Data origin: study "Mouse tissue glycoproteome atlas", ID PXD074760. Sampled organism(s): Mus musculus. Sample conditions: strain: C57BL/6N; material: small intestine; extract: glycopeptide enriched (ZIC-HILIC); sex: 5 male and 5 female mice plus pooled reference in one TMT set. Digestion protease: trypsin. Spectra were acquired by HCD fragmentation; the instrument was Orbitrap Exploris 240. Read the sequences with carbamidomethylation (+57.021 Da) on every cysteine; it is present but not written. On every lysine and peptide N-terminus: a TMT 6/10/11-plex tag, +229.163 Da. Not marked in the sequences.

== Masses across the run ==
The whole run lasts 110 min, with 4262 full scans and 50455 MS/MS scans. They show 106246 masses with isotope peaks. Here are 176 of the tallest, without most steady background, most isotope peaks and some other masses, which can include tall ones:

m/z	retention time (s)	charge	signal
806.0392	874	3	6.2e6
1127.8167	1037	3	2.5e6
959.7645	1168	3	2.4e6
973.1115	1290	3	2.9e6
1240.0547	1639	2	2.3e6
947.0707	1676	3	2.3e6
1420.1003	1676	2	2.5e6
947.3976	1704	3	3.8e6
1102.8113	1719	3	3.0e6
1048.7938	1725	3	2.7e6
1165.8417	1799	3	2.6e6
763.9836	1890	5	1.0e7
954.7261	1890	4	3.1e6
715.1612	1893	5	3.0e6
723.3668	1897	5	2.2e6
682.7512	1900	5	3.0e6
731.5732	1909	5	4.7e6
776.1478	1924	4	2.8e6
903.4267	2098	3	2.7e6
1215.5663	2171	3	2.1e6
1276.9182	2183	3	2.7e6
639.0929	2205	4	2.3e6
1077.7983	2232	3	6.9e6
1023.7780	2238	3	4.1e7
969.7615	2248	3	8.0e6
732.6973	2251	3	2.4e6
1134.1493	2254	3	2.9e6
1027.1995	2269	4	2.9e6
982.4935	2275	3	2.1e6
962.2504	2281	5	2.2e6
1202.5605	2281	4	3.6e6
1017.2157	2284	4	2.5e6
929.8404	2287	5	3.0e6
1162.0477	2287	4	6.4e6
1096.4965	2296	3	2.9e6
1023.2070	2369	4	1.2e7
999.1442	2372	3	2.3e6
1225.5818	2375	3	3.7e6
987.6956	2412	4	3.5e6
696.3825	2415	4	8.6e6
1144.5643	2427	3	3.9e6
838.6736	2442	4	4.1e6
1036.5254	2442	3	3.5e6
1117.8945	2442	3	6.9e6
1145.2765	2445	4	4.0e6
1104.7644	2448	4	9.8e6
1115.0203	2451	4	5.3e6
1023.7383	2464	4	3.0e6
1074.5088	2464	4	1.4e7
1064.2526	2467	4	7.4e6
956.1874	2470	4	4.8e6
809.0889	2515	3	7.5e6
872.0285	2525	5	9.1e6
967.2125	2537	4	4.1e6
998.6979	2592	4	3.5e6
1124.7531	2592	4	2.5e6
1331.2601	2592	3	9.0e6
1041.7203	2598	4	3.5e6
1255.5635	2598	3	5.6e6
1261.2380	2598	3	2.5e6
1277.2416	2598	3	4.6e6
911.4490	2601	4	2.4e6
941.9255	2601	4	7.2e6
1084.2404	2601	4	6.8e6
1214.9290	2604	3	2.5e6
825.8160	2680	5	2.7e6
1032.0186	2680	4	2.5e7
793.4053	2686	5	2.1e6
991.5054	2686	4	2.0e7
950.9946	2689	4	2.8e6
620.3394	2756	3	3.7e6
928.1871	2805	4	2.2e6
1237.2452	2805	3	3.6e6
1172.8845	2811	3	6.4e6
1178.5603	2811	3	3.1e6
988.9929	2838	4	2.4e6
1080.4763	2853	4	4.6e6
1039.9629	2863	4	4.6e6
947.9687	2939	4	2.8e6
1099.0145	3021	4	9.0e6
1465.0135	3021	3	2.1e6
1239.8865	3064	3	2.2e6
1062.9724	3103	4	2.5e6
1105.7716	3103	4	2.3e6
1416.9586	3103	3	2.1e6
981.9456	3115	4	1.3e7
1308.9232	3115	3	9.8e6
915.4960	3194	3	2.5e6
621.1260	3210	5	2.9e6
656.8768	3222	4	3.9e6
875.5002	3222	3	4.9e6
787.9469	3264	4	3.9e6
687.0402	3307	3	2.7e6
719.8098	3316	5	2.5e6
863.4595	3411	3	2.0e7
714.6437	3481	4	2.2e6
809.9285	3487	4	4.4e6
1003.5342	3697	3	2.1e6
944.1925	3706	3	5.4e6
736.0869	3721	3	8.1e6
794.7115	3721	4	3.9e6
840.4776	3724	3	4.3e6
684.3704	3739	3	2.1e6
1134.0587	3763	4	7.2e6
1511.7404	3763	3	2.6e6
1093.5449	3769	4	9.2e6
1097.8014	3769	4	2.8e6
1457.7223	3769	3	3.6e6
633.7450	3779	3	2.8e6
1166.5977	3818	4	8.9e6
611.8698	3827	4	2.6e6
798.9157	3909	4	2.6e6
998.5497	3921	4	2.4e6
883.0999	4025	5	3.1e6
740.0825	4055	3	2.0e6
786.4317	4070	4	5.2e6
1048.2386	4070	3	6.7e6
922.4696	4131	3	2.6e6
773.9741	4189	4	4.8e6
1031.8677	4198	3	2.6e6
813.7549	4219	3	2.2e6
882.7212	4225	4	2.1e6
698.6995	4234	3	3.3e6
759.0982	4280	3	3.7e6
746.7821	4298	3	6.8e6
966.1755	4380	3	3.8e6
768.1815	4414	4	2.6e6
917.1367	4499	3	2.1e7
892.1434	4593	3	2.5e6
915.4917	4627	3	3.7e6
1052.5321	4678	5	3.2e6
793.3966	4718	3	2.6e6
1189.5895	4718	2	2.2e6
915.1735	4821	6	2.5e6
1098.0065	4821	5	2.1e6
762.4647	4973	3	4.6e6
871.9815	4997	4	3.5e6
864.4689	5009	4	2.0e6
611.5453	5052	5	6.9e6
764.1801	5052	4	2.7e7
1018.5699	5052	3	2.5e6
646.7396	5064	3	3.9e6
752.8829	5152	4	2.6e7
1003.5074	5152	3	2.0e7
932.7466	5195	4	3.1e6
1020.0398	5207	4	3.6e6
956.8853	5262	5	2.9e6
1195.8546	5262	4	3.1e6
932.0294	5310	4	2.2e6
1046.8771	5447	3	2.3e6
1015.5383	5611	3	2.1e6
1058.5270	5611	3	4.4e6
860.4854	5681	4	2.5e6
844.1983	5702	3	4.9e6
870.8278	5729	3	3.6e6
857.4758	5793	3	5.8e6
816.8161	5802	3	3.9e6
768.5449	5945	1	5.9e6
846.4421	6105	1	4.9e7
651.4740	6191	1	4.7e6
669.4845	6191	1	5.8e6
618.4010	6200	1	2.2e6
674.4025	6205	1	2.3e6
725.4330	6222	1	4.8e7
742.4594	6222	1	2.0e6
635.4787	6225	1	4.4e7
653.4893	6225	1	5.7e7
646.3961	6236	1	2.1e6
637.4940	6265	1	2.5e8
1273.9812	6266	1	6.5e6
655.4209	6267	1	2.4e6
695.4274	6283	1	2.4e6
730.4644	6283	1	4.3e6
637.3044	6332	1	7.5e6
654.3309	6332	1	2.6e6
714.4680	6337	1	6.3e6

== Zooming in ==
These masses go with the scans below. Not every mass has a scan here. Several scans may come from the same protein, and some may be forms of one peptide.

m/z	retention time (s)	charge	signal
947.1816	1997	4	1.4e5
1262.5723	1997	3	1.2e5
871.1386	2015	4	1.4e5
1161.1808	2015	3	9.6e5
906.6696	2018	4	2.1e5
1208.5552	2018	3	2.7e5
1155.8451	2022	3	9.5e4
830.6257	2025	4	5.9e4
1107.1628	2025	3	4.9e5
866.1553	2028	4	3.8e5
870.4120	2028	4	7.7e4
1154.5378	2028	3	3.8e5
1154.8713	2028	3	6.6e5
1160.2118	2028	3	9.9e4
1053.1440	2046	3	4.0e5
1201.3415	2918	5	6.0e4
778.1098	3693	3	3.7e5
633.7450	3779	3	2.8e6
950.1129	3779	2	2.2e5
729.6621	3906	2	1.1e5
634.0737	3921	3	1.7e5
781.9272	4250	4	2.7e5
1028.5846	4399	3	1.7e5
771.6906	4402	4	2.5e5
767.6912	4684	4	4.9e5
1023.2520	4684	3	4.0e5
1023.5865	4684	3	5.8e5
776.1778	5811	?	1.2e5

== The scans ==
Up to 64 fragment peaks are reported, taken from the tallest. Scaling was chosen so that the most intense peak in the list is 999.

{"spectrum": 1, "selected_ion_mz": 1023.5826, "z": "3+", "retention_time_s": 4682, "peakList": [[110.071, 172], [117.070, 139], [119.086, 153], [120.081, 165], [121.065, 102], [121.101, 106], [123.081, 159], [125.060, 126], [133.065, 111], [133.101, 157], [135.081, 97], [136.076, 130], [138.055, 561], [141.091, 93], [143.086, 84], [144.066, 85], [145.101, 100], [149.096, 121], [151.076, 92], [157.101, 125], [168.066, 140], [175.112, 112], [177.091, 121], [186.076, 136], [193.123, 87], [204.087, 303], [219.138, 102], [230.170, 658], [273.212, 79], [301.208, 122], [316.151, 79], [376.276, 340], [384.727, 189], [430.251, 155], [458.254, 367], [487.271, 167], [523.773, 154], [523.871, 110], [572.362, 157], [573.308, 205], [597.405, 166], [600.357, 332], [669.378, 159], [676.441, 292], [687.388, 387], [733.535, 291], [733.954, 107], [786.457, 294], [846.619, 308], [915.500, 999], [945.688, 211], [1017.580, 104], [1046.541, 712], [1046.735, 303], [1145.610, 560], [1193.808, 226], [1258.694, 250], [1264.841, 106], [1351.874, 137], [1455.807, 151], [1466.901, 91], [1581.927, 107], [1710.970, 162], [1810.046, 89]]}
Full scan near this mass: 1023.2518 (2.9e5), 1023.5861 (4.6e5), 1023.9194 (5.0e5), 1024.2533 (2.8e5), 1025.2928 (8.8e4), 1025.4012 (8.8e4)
Fragment matches: y1 at 376.276, y2 at 733.535, y3 at 846.619, y4 at 945.688, y5 at 1046.735, y5^2 at 523.871, y6 at 1193.808, y6^2 at 597.405, y7 at 1264.841, y8 at 1351.874, y8^2 at 676.441, y9 at 1466.901, y9^2 at 733.954, y10 at 1581.927, y11 at 1710.970, y12 at 1810.046, b1 at 301.208, b2 at 430.251, b3 at 487.271, b4 at 600.357, b5 at 687.388, b6 at 786.457, b7 at 915.500, b8 at 1046.541, b9 at 1145.610, b10 at 1258.694, b5-H2O at 669.378, a1 at 273.212, a4 at 572.362, parent-NH3^3 at 1017.580, int. SVE at 316.151, imm. F at 120.081, cleaved tag at 230.170
Interpretation: AEGISVEMVIVEDDSAFTVLKK at M+1
Conf.: 99%
Next best: none found

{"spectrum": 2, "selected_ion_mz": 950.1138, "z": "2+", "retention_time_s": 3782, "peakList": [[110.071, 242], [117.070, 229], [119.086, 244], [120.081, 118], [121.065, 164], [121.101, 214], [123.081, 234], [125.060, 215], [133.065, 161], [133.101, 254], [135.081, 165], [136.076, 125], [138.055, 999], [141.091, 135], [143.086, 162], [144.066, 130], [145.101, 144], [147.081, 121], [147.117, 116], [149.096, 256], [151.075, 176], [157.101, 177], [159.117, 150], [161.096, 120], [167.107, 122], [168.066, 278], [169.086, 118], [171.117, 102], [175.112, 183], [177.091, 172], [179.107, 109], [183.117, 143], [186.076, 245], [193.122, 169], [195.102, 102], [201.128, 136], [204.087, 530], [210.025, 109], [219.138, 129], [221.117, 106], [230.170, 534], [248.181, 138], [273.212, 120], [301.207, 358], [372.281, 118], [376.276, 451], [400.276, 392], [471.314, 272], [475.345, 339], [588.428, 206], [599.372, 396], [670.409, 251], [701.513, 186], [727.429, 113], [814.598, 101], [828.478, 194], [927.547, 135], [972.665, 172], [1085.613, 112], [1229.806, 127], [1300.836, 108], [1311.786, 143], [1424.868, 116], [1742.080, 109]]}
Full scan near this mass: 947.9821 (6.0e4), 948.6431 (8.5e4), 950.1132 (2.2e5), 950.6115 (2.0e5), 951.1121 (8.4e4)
Fragment matches: y1 at 376.276, y2 at 475.345, y3 at 588.428, y4 at 701.513, y5 at 814.598, y7 at 972.665, y10 at 1229.806, y11 at 1300.836, b1 at 301.207, b2 at 400.276, b3 at 471.314, b4 at 599.372, b5 at 670.409, b6 at 727.429, b7 at 828.478, b8 at 927.547, b10 at 1085.613, b12 at 1311.786, b13 at 1424.868, a1 at 273.212, a2 at 372.281, cleaved tag at 230.170
Interpretation: AVAQAGTVGTLLIVK
Conf.: 99%
Next best: none found

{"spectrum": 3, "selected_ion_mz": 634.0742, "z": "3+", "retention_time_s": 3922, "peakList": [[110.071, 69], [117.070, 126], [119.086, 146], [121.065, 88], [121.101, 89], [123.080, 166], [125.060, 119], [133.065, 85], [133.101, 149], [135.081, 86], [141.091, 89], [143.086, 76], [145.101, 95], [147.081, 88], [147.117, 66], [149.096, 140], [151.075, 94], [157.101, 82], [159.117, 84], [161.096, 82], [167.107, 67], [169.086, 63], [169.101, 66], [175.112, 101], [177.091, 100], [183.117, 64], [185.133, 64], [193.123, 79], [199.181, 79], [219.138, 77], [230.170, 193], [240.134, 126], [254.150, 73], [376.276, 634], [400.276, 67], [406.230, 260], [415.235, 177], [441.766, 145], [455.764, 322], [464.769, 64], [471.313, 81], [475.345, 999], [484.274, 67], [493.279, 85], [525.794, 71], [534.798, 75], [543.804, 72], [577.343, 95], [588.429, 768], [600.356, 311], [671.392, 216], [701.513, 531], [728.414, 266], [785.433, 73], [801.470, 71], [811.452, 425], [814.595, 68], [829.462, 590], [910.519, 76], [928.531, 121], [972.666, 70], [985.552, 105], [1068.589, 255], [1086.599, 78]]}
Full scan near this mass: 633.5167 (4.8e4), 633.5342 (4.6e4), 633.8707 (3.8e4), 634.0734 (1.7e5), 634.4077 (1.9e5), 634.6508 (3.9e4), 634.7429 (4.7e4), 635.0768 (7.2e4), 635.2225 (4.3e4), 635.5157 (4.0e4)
Against scan 2, this peptide measures about 0.99 Da heavier. Shared peaks include that scan's b2, b3, y1, y2, y3, y4, y5 and y7. Moved by the same mass: that scan's b4 to 600.356, b5 to 671.392, b6 to 728.414, b7 to 829.462, b8 to 928.531.
Fragment matches: y1 at 376.276, y2 at 475.345, y3 at 588.429, y4 at 701.513, y5 at 814.595, y7 at 972.666, b2 at 400.276, b3 at 471.313, b4 at 600.356, b5 at 671.392, b6 at 728.414, b7 at 829.462, b8 at 928.531, b9 at 985.552, b10 at 1086.599, b7-H2O at 811.452, b8-H2O at 910.519, b10-H2O at 1068.589, a7 at 801.470, cleaved tag at 230.170
Interpretation: AVAQ[Deamidated]AGTVGTLLIVK
Conf.: 99%
Next best: none found

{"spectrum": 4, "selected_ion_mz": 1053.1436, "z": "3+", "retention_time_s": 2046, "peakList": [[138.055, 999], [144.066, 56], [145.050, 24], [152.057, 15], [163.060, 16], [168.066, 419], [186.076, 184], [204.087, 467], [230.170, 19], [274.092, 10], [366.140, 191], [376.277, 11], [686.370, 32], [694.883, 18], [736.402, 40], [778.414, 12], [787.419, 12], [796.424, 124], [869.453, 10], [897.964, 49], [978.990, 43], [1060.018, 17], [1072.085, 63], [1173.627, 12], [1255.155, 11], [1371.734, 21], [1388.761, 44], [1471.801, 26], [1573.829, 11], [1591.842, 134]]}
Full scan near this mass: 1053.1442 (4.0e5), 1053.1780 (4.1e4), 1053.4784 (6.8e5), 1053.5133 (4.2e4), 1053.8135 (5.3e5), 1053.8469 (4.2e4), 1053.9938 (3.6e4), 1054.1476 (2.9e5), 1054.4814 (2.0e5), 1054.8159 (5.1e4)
Fragment matches: no ion series assigned
Interpretation: no confident match

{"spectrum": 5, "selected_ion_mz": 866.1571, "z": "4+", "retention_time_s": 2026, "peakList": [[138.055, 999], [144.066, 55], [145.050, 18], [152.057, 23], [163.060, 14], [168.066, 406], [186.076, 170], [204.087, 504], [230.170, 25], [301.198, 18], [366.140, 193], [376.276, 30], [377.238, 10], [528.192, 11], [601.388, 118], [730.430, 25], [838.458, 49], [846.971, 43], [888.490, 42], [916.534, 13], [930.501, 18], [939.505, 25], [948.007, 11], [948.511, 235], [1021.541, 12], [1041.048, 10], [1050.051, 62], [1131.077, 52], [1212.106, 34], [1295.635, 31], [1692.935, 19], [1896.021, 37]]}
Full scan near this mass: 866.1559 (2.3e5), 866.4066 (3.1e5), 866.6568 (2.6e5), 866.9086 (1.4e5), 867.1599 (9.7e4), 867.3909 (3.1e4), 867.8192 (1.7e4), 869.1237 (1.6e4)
Fragment matches: y1 at 376.276, y3 at 601.388, y3^2 at 301.198, y4 at 730.430, y6 at 916.534, b1 at 377.238, HexNAc fragment at 138.055, HexNAc fragment at 144.066, HexNAc-2H2O at 168.066, HexNAc-H2O at 186.076, HexNAc at 204.087, HexHexNAc at 366.140, Hex2HexNAc at 528.192, Y0^2 at 846.971, Y1^2 at 948.511, Y1+Fuc^2 at 1021.541, Y2^2 at 1050.051, Y3^2 at 1131.077, Y4^2 at 1212.106, Y0 at 1692.935, Y1 at 1896.021, cleaved tag at 230.170
Interpretation: FANNTSVEPQK, glycosylated (about 1769 Da of glycan, composition uncertain)
Conf.: 90%
Next best: none found

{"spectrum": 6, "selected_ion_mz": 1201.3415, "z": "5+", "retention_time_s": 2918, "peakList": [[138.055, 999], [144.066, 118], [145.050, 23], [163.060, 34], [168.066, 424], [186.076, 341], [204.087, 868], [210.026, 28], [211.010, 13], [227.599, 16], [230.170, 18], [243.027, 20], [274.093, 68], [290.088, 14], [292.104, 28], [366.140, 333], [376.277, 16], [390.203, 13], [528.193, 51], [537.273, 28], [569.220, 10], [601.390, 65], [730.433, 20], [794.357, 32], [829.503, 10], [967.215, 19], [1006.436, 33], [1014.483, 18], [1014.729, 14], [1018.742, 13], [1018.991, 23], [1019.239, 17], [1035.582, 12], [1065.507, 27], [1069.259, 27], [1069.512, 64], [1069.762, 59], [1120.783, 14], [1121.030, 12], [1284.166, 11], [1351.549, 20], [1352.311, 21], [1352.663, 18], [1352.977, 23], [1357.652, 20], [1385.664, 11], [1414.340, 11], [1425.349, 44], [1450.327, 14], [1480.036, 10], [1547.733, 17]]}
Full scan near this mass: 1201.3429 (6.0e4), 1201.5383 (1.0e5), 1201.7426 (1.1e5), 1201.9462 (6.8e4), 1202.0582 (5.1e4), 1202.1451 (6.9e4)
Fragment matches: y1 at 376.277, y3 at 601.390, y4 at 730.433, y5 at 829.503, b1 at 390.203, b2 at 537.273, b4 at 794.357, b6 at 1006.436, b9 at 1351.549, HexNAc fragment at 138.055, HexNAc fragment at 144.066, HexNAc-2H2O at 168.066, HexNAc-H2O at 186.076, HexNAc at 204.087, HexHexNAc at 366.140, Hex2HexNAc at 528.193, Y1^4 at 1069.259, Y0^3 at 1357.652, Y1^3 at 1425.349, cleaved tag at 230.170, Y1^4+i at 1069.512, Y1^4+2i at 1069.762
Interpretation: CFPCPDQGCPQMGHYADKFANNTSVEPQK plus an N-glycan near 1931 Da; its composition is open, taking the precursor as the M+1 isotope peak
Conf.: 90%
Next best: none found

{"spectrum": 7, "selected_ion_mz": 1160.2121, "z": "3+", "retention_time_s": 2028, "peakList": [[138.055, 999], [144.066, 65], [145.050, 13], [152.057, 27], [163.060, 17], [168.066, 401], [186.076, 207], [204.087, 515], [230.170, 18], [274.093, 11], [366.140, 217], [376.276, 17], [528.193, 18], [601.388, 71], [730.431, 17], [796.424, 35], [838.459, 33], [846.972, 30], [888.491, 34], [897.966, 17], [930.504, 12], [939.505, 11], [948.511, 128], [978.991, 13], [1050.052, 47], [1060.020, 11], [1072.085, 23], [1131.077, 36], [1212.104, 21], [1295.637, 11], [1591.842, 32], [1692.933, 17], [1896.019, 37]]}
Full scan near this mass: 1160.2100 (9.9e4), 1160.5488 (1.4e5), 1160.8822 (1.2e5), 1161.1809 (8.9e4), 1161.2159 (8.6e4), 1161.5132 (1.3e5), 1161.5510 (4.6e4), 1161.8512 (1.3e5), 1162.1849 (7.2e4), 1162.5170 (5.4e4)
Fragment matches: y1 at 376.276, y3 at 601.388, y4 at 730.431, HexNAc fragment at 138.055, HexNAc fragment at 144.066, HexNAc-2H2O at 168.066, HexNAc-H2O at 186.076, HexNAc at 204.087, HexHexNAc at 366.140, Hex2HexNAc at 528.193, Y0^2 at 846.972, Y1^2 at 948.511, Y2^2 at 1050.052, Y3^2 at 1131.077, Y4^2 at 1212.104, Y0 at 1692.933, Y1 at 1896.019, cleaved tag at 230.170
Interpretation: FANNTSVEPQK plus an N-glycan near 1785 Da; its composition is open, taking the precursor as the M+1 isotope peak
Conf.: 90%
Next best: none found

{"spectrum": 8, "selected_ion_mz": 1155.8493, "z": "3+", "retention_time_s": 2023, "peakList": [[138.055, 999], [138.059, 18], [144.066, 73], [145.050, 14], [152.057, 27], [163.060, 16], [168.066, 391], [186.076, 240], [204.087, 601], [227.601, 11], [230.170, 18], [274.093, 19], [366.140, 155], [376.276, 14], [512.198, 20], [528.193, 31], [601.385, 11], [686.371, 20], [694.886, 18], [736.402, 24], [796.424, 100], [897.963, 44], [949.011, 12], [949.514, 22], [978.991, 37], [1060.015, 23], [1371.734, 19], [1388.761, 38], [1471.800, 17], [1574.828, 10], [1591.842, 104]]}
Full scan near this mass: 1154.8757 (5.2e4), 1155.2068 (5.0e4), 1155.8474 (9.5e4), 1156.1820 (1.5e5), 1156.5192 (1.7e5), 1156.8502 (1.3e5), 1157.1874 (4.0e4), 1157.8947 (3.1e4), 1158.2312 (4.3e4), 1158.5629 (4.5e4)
Fragment matches: no ion series assigned
Interpretation: none found

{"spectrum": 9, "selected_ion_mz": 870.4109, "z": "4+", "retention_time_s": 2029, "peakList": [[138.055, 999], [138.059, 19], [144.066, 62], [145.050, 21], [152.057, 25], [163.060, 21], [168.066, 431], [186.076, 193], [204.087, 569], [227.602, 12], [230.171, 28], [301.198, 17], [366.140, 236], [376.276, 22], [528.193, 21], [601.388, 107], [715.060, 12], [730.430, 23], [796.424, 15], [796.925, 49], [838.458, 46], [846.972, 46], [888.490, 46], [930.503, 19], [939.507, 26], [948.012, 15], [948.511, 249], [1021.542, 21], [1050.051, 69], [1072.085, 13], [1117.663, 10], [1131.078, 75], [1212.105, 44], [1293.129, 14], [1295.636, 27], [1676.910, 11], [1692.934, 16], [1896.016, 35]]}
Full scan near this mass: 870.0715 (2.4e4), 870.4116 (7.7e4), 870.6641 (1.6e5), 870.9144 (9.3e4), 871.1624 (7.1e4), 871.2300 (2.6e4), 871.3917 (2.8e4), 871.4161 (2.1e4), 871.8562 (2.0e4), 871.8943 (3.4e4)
Fragment matches: y1 at 376.276, y3 at 601.388, y3^2 at 301.198, y4 at 730.430, HexNAc fragment at 138.055, HexNAc fragment at 144.066, HexNAc-2H2O at 168.066, HexNAc-H2O at 186.076, HexNAc at 204.087, HexHexNAc at 366.140, Hex2HexNAc at 528.193, Y0^2 at 846.972, Y1^2 at 948.511, Y2^2 at 1050.051, Y3^2 at 1131.078, Y4^2 at 1212.105, Y5^2 at 1293.129, Y0 at 1692.934, Y1 at 1896.016, cleaved tag at 230.171
Interpretation: FANNTSVEPQK plus an N-glycan near 1785 Da; its composition is open, taking the precursor as the M+1 isotope peak
Conf.: 90%
Next best: none found

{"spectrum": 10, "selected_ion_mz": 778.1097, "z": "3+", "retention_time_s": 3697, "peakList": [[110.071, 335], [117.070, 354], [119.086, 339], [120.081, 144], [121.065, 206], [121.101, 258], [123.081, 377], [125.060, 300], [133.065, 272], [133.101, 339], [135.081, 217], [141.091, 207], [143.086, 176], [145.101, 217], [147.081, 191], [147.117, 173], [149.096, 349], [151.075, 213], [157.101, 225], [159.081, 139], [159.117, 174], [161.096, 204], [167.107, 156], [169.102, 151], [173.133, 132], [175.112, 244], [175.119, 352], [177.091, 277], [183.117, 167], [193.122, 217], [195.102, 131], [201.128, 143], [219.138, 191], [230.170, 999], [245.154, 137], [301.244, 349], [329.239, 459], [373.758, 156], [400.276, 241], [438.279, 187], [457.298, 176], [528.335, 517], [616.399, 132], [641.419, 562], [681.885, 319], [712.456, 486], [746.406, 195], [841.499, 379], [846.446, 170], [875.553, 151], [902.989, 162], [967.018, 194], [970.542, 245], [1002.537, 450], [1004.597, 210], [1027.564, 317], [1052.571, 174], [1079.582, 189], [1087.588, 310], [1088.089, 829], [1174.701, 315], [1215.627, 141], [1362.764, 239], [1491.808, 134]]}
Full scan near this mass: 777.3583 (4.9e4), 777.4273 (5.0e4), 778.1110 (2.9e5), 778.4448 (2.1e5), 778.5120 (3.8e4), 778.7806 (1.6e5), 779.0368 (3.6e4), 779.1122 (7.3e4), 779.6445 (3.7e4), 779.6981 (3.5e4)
Fragment matches: y1 at 175.119, y4^2 at 373.758, y5 at 875.553, y5^2 at 438.279, y6 at 1004.597, y8 at 1174.701, y10 at 1362.764, y10^2 at 681.885, y11 at 1491.808, y11^2 at 746.406, y13^2 at 846.446, y14^2 at 902.989, y16^2 at 967.018, y17^2 at 1002.537, b1 at 329.239, b2 at 400.276, b3 at 457.298, b4 at 528.335, b5 at 641.419, b6 at 712.456, b7 at 841.499, b8 at 970.542, b9 at 1027.564, b11 at 1215.627, y3-NH3 at 616.399, a1 at 301.244, cleaved tag at 230.170
Interpretation: VAGALAEEGMGLEEITKR
Conf.: 99%
Next best: none found

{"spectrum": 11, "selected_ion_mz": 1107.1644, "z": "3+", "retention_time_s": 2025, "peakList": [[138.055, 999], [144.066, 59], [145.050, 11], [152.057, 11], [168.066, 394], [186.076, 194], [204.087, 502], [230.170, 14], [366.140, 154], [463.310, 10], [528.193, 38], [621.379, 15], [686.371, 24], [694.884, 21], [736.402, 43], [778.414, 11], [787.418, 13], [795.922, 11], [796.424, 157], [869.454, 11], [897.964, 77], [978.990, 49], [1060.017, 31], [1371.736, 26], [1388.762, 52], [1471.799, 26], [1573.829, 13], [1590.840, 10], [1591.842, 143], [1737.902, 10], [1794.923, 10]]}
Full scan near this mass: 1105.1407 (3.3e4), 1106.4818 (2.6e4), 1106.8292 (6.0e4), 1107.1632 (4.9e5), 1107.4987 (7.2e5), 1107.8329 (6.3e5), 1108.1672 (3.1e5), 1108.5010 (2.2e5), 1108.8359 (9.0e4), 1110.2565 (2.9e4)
Fragment matches: y2 at 463.310, y4 at 621.379, HexNAc fragment at 138.055, HexNAc fragment at 144.066, HexNAc-2H2O at 168.066, HexNAc-H2O at 186.076, HexNAc at 204.087, HexHexNAc at 366.140, Hex2HexNAc at 528.193, Y0^2 at 694.884, Y1^2 at 796.424, Y1+Fuc^2 at 869.454, Y2^2 at 897.964, Y3^2 at 978.990, Y4^2 at 1060.017, Y0 at 1388.762, Y1 at 1591.842, Y1+Fuc at 1737.902, Y2 at 1794.923, cleaved tag at 230.170
Interpretation: NFNYSASK carrying about 1931 Da of N-glycan of unsettled composition
Conf.: 90%
Next best: none found

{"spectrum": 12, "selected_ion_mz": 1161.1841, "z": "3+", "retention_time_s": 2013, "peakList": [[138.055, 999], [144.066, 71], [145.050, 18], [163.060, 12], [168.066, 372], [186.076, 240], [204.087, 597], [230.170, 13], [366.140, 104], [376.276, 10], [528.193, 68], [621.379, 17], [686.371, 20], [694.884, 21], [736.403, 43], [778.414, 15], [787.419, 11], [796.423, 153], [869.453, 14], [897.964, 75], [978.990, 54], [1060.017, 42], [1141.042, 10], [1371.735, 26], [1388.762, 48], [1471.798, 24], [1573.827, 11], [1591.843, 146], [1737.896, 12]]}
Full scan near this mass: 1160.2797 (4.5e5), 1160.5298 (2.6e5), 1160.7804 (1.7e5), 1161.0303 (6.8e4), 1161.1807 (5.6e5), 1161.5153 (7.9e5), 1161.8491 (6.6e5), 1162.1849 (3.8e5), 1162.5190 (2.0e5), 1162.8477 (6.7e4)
Fragment matches: y1 at 376.276, y4 at 621.379, HexNAc fragment at 138.055, HexNAc fragment at 144.066, HexNAc-2H2O at 168.066, HexNAc-H2O at 186.076, HexNAc at 204.087, HexHexNAc at 366.140, Hex2HexNAc at 528.193, Y0^2 at 694.884, Y1^2 at 796.423, Y1+Fuc^2 at 869.453, Y2^2 at 897.964, Y3^2 at 978.990, Y4^2 at 1060.017, Y5^2 at 1141.042, Y0 at 1388.762, Y1 at 1591.843, Y1+Fuc at 1737.896, cleaved tag at 230.170
Interpretation: NFNYSASK with an N-glycan of about 2093 Da, composition not settled
Conf.: 90%
Next best: none found

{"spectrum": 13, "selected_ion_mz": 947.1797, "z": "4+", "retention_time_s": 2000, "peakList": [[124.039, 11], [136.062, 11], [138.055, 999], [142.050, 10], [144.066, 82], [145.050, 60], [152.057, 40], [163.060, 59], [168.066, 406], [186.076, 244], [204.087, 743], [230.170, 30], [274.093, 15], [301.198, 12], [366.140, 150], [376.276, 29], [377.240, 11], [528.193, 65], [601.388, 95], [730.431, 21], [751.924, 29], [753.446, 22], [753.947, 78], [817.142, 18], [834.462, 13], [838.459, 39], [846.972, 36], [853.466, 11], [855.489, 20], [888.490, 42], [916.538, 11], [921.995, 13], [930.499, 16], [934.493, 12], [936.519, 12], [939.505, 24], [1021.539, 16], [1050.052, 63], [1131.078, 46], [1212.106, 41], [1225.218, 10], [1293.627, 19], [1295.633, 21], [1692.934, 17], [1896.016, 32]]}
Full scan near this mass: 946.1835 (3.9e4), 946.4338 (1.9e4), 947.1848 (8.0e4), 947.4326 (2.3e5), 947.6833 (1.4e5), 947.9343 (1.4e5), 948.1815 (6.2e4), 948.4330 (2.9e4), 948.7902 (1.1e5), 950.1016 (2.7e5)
Fragment matches: y1 at 376.276, y3 at 601.388, y3^2 at 301.198, y4 at 730.431, y6 at 916.538, b1 at 377.240, HexNAc fragment at 138.055, HexNAc fragment at 144.066, HexNAc-2H2O at 168.066, HexNAc-H2O at 186.076, HexNAc at 204.087, HexHexNAc at 366.140, Hex2HexNAc at 528.193, Y0^2 at 846.972, Y1+Fuc^2 at 1021.539, Y2^2 at 1050.052, Y3^2 at 1131.078, Y4^2 at 1212.106, Y0 at 1692.934, Y1 at 1896.016, cleaved tag at 230.170
Interpretation: FANNTSVEPQK and an N-glycan of composition HexNAc4Hex7Fuc1 (+2092.745 Da), position not fixed by the fragments
Conf.: 90%
Next best: none found

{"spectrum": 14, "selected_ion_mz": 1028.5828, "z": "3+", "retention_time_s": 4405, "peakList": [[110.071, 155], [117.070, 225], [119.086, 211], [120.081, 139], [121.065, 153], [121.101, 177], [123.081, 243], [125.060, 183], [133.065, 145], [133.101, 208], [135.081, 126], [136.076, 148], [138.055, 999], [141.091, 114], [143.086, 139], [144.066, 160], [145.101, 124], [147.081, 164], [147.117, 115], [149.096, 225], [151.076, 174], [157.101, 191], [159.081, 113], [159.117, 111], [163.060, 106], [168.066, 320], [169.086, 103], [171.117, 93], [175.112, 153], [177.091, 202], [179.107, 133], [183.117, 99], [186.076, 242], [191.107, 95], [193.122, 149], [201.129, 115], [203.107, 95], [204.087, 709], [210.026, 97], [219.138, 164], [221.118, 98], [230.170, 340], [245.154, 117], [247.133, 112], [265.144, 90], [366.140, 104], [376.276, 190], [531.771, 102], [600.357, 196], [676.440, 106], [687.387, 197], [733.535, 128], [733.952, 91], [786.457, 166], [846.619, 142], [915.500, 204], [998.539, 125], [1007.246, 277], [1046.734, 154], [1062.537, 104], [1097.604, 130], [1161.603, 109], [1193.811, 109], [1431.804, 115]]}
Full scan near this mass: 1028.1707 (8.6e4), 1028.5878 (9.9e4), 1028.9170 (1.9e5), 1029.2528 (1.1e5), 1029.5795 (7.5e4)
Fragment matches: y1 at 376.276, y2 at 733.535, y3 at 846.619, y5 at 1046.734, y6 at 1193.811, y8^2 at 676.440, y9^2 at 733.952, b4 at 600.357, b5 at 687.387, b6 at 786.457, b7 at 915.500, b8 at 1062.537, b9 at 1161.603, b8-CH4SO at 998.539, b9-CH4SO at 1097.604, parent-CH4SO^3 at 1007.246, imm. F at 120.081, cleaved tag at 230.170
Interpretation: AEGISVEM[Oxidation]VIVEDDSAFTVLKK
Conf.: 99%
Next best: none found

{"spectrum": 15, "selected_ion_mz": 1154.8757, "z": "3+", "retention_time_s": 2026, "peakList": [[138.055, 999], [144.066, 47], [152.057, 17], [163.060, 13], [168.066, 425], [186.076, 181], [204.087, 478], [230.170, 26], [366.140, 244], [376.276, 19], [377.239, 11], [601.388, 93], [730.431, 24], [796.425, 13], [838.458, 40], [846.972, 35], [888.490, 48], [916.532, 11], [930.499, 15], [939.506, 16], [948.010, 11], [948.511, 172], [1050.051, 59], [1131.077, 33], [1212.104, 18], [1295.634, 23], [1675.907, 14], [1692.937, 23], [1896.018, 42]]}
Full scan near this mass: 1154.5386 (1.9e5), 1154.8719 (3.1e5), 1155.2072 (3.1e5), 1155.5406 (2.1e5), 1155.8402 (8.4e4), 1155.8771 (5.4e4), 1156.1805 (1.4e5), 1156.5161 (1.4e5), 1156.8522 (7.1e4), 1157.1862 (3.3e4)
Fragment matches: y1 at 376.276, y3 at 601.388, y4 at 730.431, y6 at 916.532, b1 at 377.239, HexNAc fragment at 138.055, HexNAc fragment at 144.066, HexNAc-2H2O at 168.066, HexNAc-H2O at 186.076, HexNAc at 204.087, HexHexNAc at 366.140, Y0^2 at 846.972, Y1^2 at 948.511, Y2^2 at 1050.051, Y3^2 at 1131.077, Y4^2 at 1212.104, Y0 at 1692.937, Y1 at 1896.018, cleaved tag at 230.170
Interpretation: FANNTSVEPQK with an N-glycan of about 1769 Da, composition not settled, taking the precursor as the M+1 isotope peak
Conf.: 90%
Next best: none found

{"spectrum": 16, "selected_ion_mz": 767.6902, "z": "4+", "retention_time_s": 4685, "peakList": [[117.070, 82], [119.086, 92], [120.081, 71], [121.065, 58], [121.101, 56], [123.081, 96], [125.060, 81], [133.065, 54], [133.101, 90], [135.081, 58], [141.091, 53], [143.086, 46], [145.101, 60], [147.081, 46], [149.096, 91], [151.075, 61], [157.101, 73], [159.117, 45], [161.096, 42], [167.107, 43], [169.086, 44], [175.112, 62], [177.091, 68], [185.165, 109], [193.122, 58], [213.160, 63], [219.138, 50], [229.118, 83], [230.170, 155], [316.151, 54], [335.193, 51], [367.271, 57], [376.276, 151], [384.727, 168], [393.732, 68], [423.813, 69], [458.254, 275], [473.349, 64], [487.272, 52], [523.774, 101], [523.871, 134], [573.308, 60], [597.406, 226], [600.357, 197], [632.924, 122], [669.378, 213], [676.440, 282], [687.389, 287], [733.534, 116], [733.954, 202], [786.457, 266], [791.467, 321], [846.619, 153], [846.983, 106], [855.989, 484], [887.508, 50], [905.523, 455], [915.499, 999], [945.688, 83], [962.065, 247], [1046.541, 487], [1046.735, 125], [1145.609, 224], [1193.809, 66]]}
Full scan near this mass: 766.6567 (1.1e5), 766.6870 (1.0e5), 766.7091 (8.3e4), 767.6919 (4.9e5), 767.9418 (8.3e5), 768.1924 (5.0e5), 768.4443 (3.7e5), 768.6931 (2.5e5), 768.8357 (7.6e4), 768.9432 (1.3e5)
Relative to scan 14, this peptide measures about 15.99 Da lighter. The peaks in common include scan 14's b7, y1, y2, y3, y5, y6, y8^2 and y9^2. Moved by the same mass: that scan's b8 to 1046.541, b9 to 1145.609.
Fragment matches: y1 at 376.276, y2 at 733.534, y2^2 at 367.271, y3 at 846.619, y3^2 at 423.813, y4 at 945.688, y4^2 at 473.349, y5 at 1046.735, y5^2 at 523.871, y6 at 1193.809, y6^2 at 597.406, y7^2 at 632.924, y8^2 at 676.440, y9^2 at 733.954, y10^2 at 791.467, y11^2 at 855.989, y12^2 at 905.523, y13^2 at 962.065, b3 at 487.272, b4 at 600.357, b5 at 687.389, b6 at 786.457, b7 at 915.499, b8 at 1046.541, b9 at 1145.609, y11-H2O^2 at 846.983, b5-H2O at 669.378, a7 at 887.508, int. VI-CO at 185.165, int. VI at 213.160, int. VE at 229.118, int. SVE at 316.151, imm. F at 120.081, cleaved tag at 230.170
Interpretation: AEGISVEMVIVEDDSAFTVLKK
Conf.: 99%
Next best: none found

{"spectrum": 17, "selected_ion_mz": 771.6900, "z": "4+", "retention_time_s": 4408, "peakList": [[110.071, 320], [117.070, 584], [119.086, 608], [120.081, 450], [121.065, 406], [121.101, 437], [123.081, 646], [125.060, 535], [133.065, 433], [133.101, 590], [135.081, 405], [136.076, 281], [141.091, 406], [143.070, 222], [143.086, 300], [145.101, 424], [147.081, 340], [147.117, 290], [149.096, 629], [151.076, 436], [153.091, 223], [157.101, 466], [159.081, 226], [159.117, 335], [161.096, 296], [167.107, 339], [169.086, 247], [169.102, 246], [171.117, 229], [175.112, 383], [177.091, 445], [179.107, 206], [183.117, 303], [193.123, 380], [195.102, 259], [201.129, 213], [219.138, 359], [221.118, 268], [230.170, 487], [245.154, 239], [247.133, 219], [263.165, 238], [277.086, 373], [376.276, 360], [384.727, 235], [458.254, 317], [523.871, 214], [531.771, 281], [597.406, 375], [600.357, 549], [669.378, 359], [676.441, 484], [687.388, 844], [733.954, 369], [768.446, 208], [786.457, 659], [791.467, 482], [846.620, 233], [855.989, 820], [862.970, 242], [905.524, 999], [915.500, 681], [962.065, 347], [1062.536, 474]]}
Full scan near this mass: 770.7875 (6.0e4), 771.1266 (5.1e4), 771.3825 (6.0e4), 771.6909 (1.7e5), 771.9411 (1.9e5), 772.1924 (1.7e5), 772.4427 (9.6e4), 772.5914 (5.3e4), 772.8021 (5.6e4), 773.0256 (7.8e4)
The same neutral mass as scan 14, in a different charge state and at about the same time. The peaks in common include scan 14's b5, b6, b7, b8, y1, y3, y8^2 and y9^2.
Fragment matches: y1 at 376.276, y3 at 846.620, y5^2 at 523.871, y6^2 at 597.406, y8^2 at 676.441, y9^2 at 733.954, y10^2 at 791.467, y11^2 at 855.989, y12^2 at 905.524, y13^2 at 962.065, b4 at 600.357, b5 at 687.388, b6 at 786.457, b7 at 915.500, b8 at 1062.536, b5-H2O at 669.378, b6-H2O at 768.446, imm. F at 120.081, cleaved tag at 230.170
Interpretation: AEGISVEM[Oxidation]VIVEDDSAFTVLKK
Conf.: 99%
Next best: none found

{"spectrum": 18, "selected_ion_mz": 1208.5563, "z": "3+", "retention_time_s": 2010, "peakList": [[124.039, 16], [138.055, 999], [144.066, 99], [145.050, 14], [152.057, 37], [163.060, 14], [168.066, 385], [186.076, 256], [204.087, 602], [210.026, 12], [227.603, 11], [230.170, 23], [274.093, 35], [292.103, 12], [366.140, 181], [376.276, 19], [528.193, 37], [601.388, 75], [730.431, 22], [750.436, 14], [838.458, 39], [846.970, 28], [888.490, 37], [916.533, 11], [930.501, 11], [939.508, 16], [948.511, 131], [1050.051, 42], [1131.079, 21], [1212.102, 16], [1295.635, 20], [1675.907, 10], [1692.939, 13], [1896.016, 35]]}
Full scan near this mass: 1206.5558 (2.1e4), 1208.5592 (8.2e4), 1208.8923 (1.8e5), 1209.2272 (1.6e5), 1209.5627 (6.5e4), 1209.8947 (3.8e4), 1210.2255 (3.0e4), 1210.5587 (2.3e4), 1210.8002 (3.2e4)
Fragment matches: y1 at 376.276, y3 at 601.388, y4 at 730.431, y6 at 916.533, HexNAc fragment at 138.055, HexNAc fragment at 144.066, HexNAc-2H2O at 168.066, HexNAc-H2O at 186.076, HexNAc at 204.087, HexHexNAc at 366.140, Hex2HexNAc at 528.193, Y0^2 at 846.970, Y1^2 at 948.511, Y2^2 at 1050.051, Y3^2 at 1131.079, Y4^2 at 1212.102, Y0 at 1692.939, Y1 at 1896.016, cleaved tag at 230.170
Interpretation: FANNTSVEPQK with an N-glycan of about 1931 Da, composition not settled
Conf.: 90%
Next best: none found

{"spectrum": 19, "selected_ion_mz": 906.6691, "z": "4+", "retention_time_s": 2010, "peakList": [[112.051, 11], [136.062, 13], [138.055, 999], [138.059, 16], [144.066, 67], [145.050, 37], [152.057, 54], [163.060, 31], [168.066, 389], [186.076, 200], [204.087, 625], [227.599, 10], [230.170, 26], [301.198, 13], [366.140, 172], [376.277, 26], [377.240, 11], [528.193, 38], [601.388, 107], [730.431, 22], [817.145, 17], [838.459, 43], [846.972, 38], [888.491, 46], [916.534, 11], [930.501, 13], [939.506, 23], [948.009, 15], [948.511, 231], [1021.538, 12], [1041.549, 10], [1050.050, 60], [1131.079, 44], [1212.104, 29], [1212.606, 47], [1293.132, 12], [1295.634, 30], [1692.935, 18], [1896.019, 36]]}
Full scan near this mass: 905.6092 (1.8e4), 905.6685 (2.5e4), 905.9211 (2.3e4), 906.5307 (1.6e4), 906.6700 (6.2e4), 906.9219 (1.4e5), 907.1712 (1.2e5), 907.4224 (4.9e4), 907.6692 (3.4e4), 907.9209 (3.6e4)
Fragment matches: y1 at 376.277, y3 at 601.388, y3^2 at 301.198, y4 at 730.431, y6 at 916.534, b1 at 377.240, HexNAc fragment at 138.055, HexNAc fragment at 144.066, HexNAc-2H2O at 168.066, HexNAc-H2O at 186.076, HexNAc at 204.087, HexHexNAc at 366.140, Hex2HexNAc at 528.193, Y0^2 at 846.972, Y1^2 at 948.511, Y1+Fuc^2 at 1021.538, Y2^2 at 1050.050, Y3^2 at 1131.079, Y4^2 at 1212.104, Y5^2 at 1293.132, Y0 at 1692.935, Y1 at 1896.019, cleaved tag at 230.170, Y4^2+i at 1212.606
Interpretation: FANNTSVEPQK, glycosylated (about 1931 Da of glycan, composition uncertain)
Conf.: 90%
Next best: none found

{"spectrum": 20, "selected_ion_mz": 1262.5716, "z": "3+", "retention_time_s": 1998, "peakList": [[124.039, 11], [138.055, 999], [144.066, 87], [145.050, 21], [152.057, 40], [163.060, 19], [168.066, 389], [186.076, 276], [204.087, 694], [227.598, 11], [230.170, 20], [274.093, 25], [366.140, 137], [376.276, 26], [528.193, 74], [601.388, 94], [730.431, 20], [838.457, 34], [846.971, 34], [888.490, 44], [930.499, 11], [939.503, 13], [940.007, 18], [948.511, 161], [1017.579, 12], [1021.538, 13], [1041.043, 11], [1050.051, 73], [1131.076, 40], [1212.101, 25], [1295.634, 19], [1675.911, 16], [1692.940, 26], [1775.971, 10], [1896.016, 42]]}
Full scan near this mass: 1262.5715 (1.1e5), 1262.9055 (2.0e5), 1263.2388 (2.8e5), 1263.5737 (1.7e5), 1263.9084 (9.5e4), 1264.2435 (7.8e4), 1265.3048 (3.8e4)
Fragment matches: y1 at 376.276, y3 at 601.388, y4 at 730.431, y7 at 1017.579, HexNAc fragment at 138.055, HexNAc fragment at 144.066, HexNAc-2H2O at 168.066, HexNAc-H2O at 186.076, HexNAc at 204.087, HexHexNAc at 366.140, Hex2HexNAc at 528.193, Y0^2 at 846.971, Y1^2 at 948.511, Y1+Fuc^2 at 1021.538, Y2^2 at 1050.051, Y3^2 at 1131.076, Y4^2 at 1212.101, Y0 at 1692.940, Y1 at 1896.016, cleaved tag at 230.170
Interpretation: FANNTSVEPQK with an N-glycan of composition HexNAc4Hex7Fuc1 (+2092.745 Da); the site is not settled
Conf.: 90%
Next best: none found

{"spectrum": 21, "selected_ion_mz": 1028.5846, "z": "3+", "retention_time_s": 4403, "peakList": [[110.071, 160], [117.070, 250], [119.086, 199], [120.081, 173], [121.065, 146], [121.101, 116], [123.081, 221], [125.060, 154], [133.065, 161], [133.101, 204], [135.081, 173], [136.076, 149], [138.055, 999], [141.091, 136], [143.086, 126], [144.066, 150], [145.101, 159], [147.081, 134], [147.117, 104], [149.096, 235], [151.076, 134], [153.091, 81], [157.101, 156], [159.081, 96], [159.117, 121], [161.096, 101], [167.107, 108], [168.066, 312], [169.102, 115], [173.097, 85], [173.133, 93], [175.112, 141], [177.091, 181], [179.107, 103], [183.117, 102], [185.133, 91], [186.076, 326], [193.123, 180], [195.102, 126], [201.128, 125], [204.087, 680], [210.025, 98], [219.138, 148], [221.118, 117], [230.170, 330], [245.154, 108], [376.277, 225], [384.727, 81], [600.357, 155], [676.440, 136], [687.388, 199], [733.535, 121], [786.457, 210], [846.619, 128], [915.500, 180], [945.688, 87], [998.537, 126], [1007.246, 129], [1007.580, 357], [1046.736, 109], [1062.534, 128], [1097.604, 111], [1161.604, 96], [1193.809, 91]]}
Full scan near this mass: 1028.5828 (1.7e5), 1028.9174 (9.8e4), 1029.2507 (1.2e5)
The same neutral mass as scan 17, in a different charge state and at about the same time. Recurring here: scan 17's b4, b5, b6, b7, b8, y1, y3 and y8^2.
Fragment matches: y1 at 376.277, y2 at 733.535, y3 at 846.619, y4 at 945.688, y5 at 1046.736, y6 at 1193.809, y8^2 at 676.440, b4 at 600.357, b5 at 687.388, b6 at 786.457, b7 at 915.500, b8 at 1062.534, b9 at 1161.604, b8-CH4SO at 998.537, b9-CH4SO at 1097.604, parent-CH4SO^3 at 1007.246, imm. F at 120.081, cleaved tag at 230.170, parent-CH4SO^3+i at 1007.580
Interpretation: AEGISVEM[Oxidation]VIVEDDSAFTVLKK
Conf.: 99%
Next best: none found

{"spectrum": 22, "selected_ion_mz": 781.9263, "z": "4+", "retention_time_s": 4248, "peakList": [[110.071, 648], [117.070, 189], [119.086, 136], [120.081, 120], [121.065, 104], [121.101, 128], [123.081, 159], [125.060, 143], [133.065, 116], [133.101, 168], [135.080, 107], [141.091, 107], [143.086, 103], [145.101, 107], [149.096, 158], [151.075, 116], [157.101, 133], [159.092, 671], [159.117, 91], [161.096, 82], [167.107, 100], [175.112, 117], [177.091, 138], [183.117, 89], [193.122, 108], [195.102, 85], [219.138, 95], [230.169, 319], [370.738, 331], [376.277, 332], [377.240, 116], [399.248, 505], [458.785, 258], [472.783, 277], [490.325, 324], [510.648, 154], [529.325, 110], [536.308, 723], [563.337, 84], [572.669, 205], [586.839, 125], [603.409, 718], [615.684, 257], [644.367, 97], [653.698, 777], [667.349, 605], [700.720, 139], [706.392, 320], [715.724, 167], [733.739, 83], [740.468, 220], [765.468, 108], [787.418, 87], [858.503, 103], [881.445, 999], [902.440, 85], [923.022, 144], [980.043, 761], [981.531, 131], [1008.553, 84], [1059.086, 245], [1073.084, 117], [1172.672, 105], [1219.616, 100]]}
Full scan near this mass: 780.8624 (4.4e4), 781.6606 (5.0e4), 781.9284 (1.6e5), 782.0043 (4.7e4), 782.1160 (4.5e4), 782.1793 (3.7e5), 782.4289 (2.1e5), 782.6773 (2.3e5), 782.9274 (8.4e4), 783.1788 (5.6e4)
Fragment matches: y1 at 376.277, y2 at 536.308, y3 at 667.349, y5 at 881.445, b1 at 377.240, b2 at 490.325, b3 at 603.409, b4 at 740.468, b4^2 at 370.738, b5^2 at 399.248, b6^2 at 472.783, b7^2 at 529.325, b8 at 1172.672, b8^2 at 586.839, b9^2 at 765.468, b9^3 at 510.648, b11^2 at 858.503, b11^3 at 572.669, b12^2 at 923.022, b12^3 at 615.684, b13^2 at 980.043, b13^3 at 653.698, b14^2 at 1073.084, b14^3 at 715.724, imm. H at 110.071, imm. F at 120.081, imm. W at 159.092, cleaved tag at 230.169
Interpretation: FIIHGFIDKGEENWVVDMCK
Conf.: 99%
Next best: none found

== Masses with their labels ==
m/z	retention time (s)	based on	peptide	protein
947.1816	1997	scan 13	FANNTSVEPQK, carrying an N-glycan of composition HexNAc4Hex7Fuc1 (+2092.745 Da) at an undetermined site	Pnliprp1
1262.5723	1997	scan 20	FANNTSVEPQK with an N-glycan of composition HexNAc4Hex7Fuc1 (+2092.745 Da); the site is not settled	Pnliprp1
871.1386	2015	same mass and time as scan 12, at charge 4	NFNYSASK, glycosylated (about 2093 Da of glycan, composition uncertain)	Pnliprp1
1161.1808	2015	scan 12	NFNYSASK plus an N-glycan near 2093 Da; its composition is open	Pnliprp1
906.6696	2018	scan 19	FANNTSVEPQK plus an N-glycan near 1931 Da; its composition is open	Pnliprp1
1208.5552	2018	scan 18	FANNTSVEPQK plus an N-glycan near 1931 Da; its composition is open	Pnliprp1
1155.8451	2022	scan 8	unlabelled	-
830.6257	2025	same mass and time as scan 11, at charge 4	NFNYSASK plus an N-glycan near 1931 Da; its composition is open	Pnliprp1
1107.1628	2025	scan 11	NFNYSASK plus an N-glycan near 1931 Da; its composition is open	Pnliprp1
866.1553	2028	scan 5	FANNTSVEPQK, glycosylated (about 1769 Da of glycan, composition uncertain)	Pnliprp1
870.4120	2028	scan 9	FANNTSVEPQK with an N-glycan of about 1785 Da, composition not settled, taking the precursor as the M+1 isotope peak	Pnliprp1
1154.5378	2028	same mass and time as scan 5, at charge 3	FANNTSVEPQK plus an N-glycan near 1769 Da; its composition is open	Pnliprp1
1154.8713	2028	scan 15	FANNTSVEPQK with an N-glycan of about 1769 Da, composition not settled, taking the precursor as the M+1 isotope peak	Pnliprp1
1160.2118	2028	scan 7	FANNTSVEPQK with an N-glycan of about 1785 Da, composition not settled, taking the precursor as the M+1 isotope peak	Pnliprp1
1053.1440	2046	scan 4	unlabelled	-
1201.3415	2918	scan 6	CFPCPDQGCPQMGHYADKFANNTSVEPQK carrying about 1931 Da of N-glycan of unsettled composition, taking the precursor as the M+1 isotope peak	Pnliprp1
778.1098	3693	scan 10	VAGALAEEGMGLEEITKR	Tkfc
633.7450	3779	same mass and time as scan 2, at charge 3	AVAQAGTVGTLLIVK	Tkfc
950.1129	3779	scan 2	AVAQAGTVGTLLIVK	Tkfc
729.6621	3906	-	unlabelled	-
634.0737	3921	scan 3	AVAQ[Deamidated]AGTVGTLLIVK	Tkfc
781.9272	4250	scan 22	FIIHGFIDKGEENWVVDMCK	Pnliprp1
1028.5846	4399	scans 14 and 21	AEGISVEM[Oxidation]VIVEDDSAFTVLKK	Tkfc
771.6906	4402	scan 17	AEGISVEM[Oxidation]VIVEDDSAFTVLKK	Tkfc
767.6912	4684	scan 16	AEGISVEMVIVEDDSAFTVLKK	Tkfc
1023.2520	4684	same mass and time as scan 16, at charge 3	AEGISVEMVIVEDDSAFTVLKK	Tkfc
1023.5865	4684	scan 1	AEGISVEMVIVEDDSAFTVLKK at M+1	Tkfc
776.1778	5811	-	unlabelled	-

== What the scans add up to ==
- Scans 1, 2, 3, 10, 14, 16, 17 and 21: 3 peptides of Triokinase/FMN cyclase (Tkfc, Q8VC30). These scans cover residues 95-109, 127-148 and 163-180 of its 578 residues.
- Scans 5, 6, 7, 9, 11, 12, 13, 15, 18, 19, 20 and 22: 4 peptides of Inactive pancreatic lipase-related protein 1 (Pnliprp1, Q5BKQ4). These scans cover residues 91-110, 157-164 and 314-342 of its 473 residues.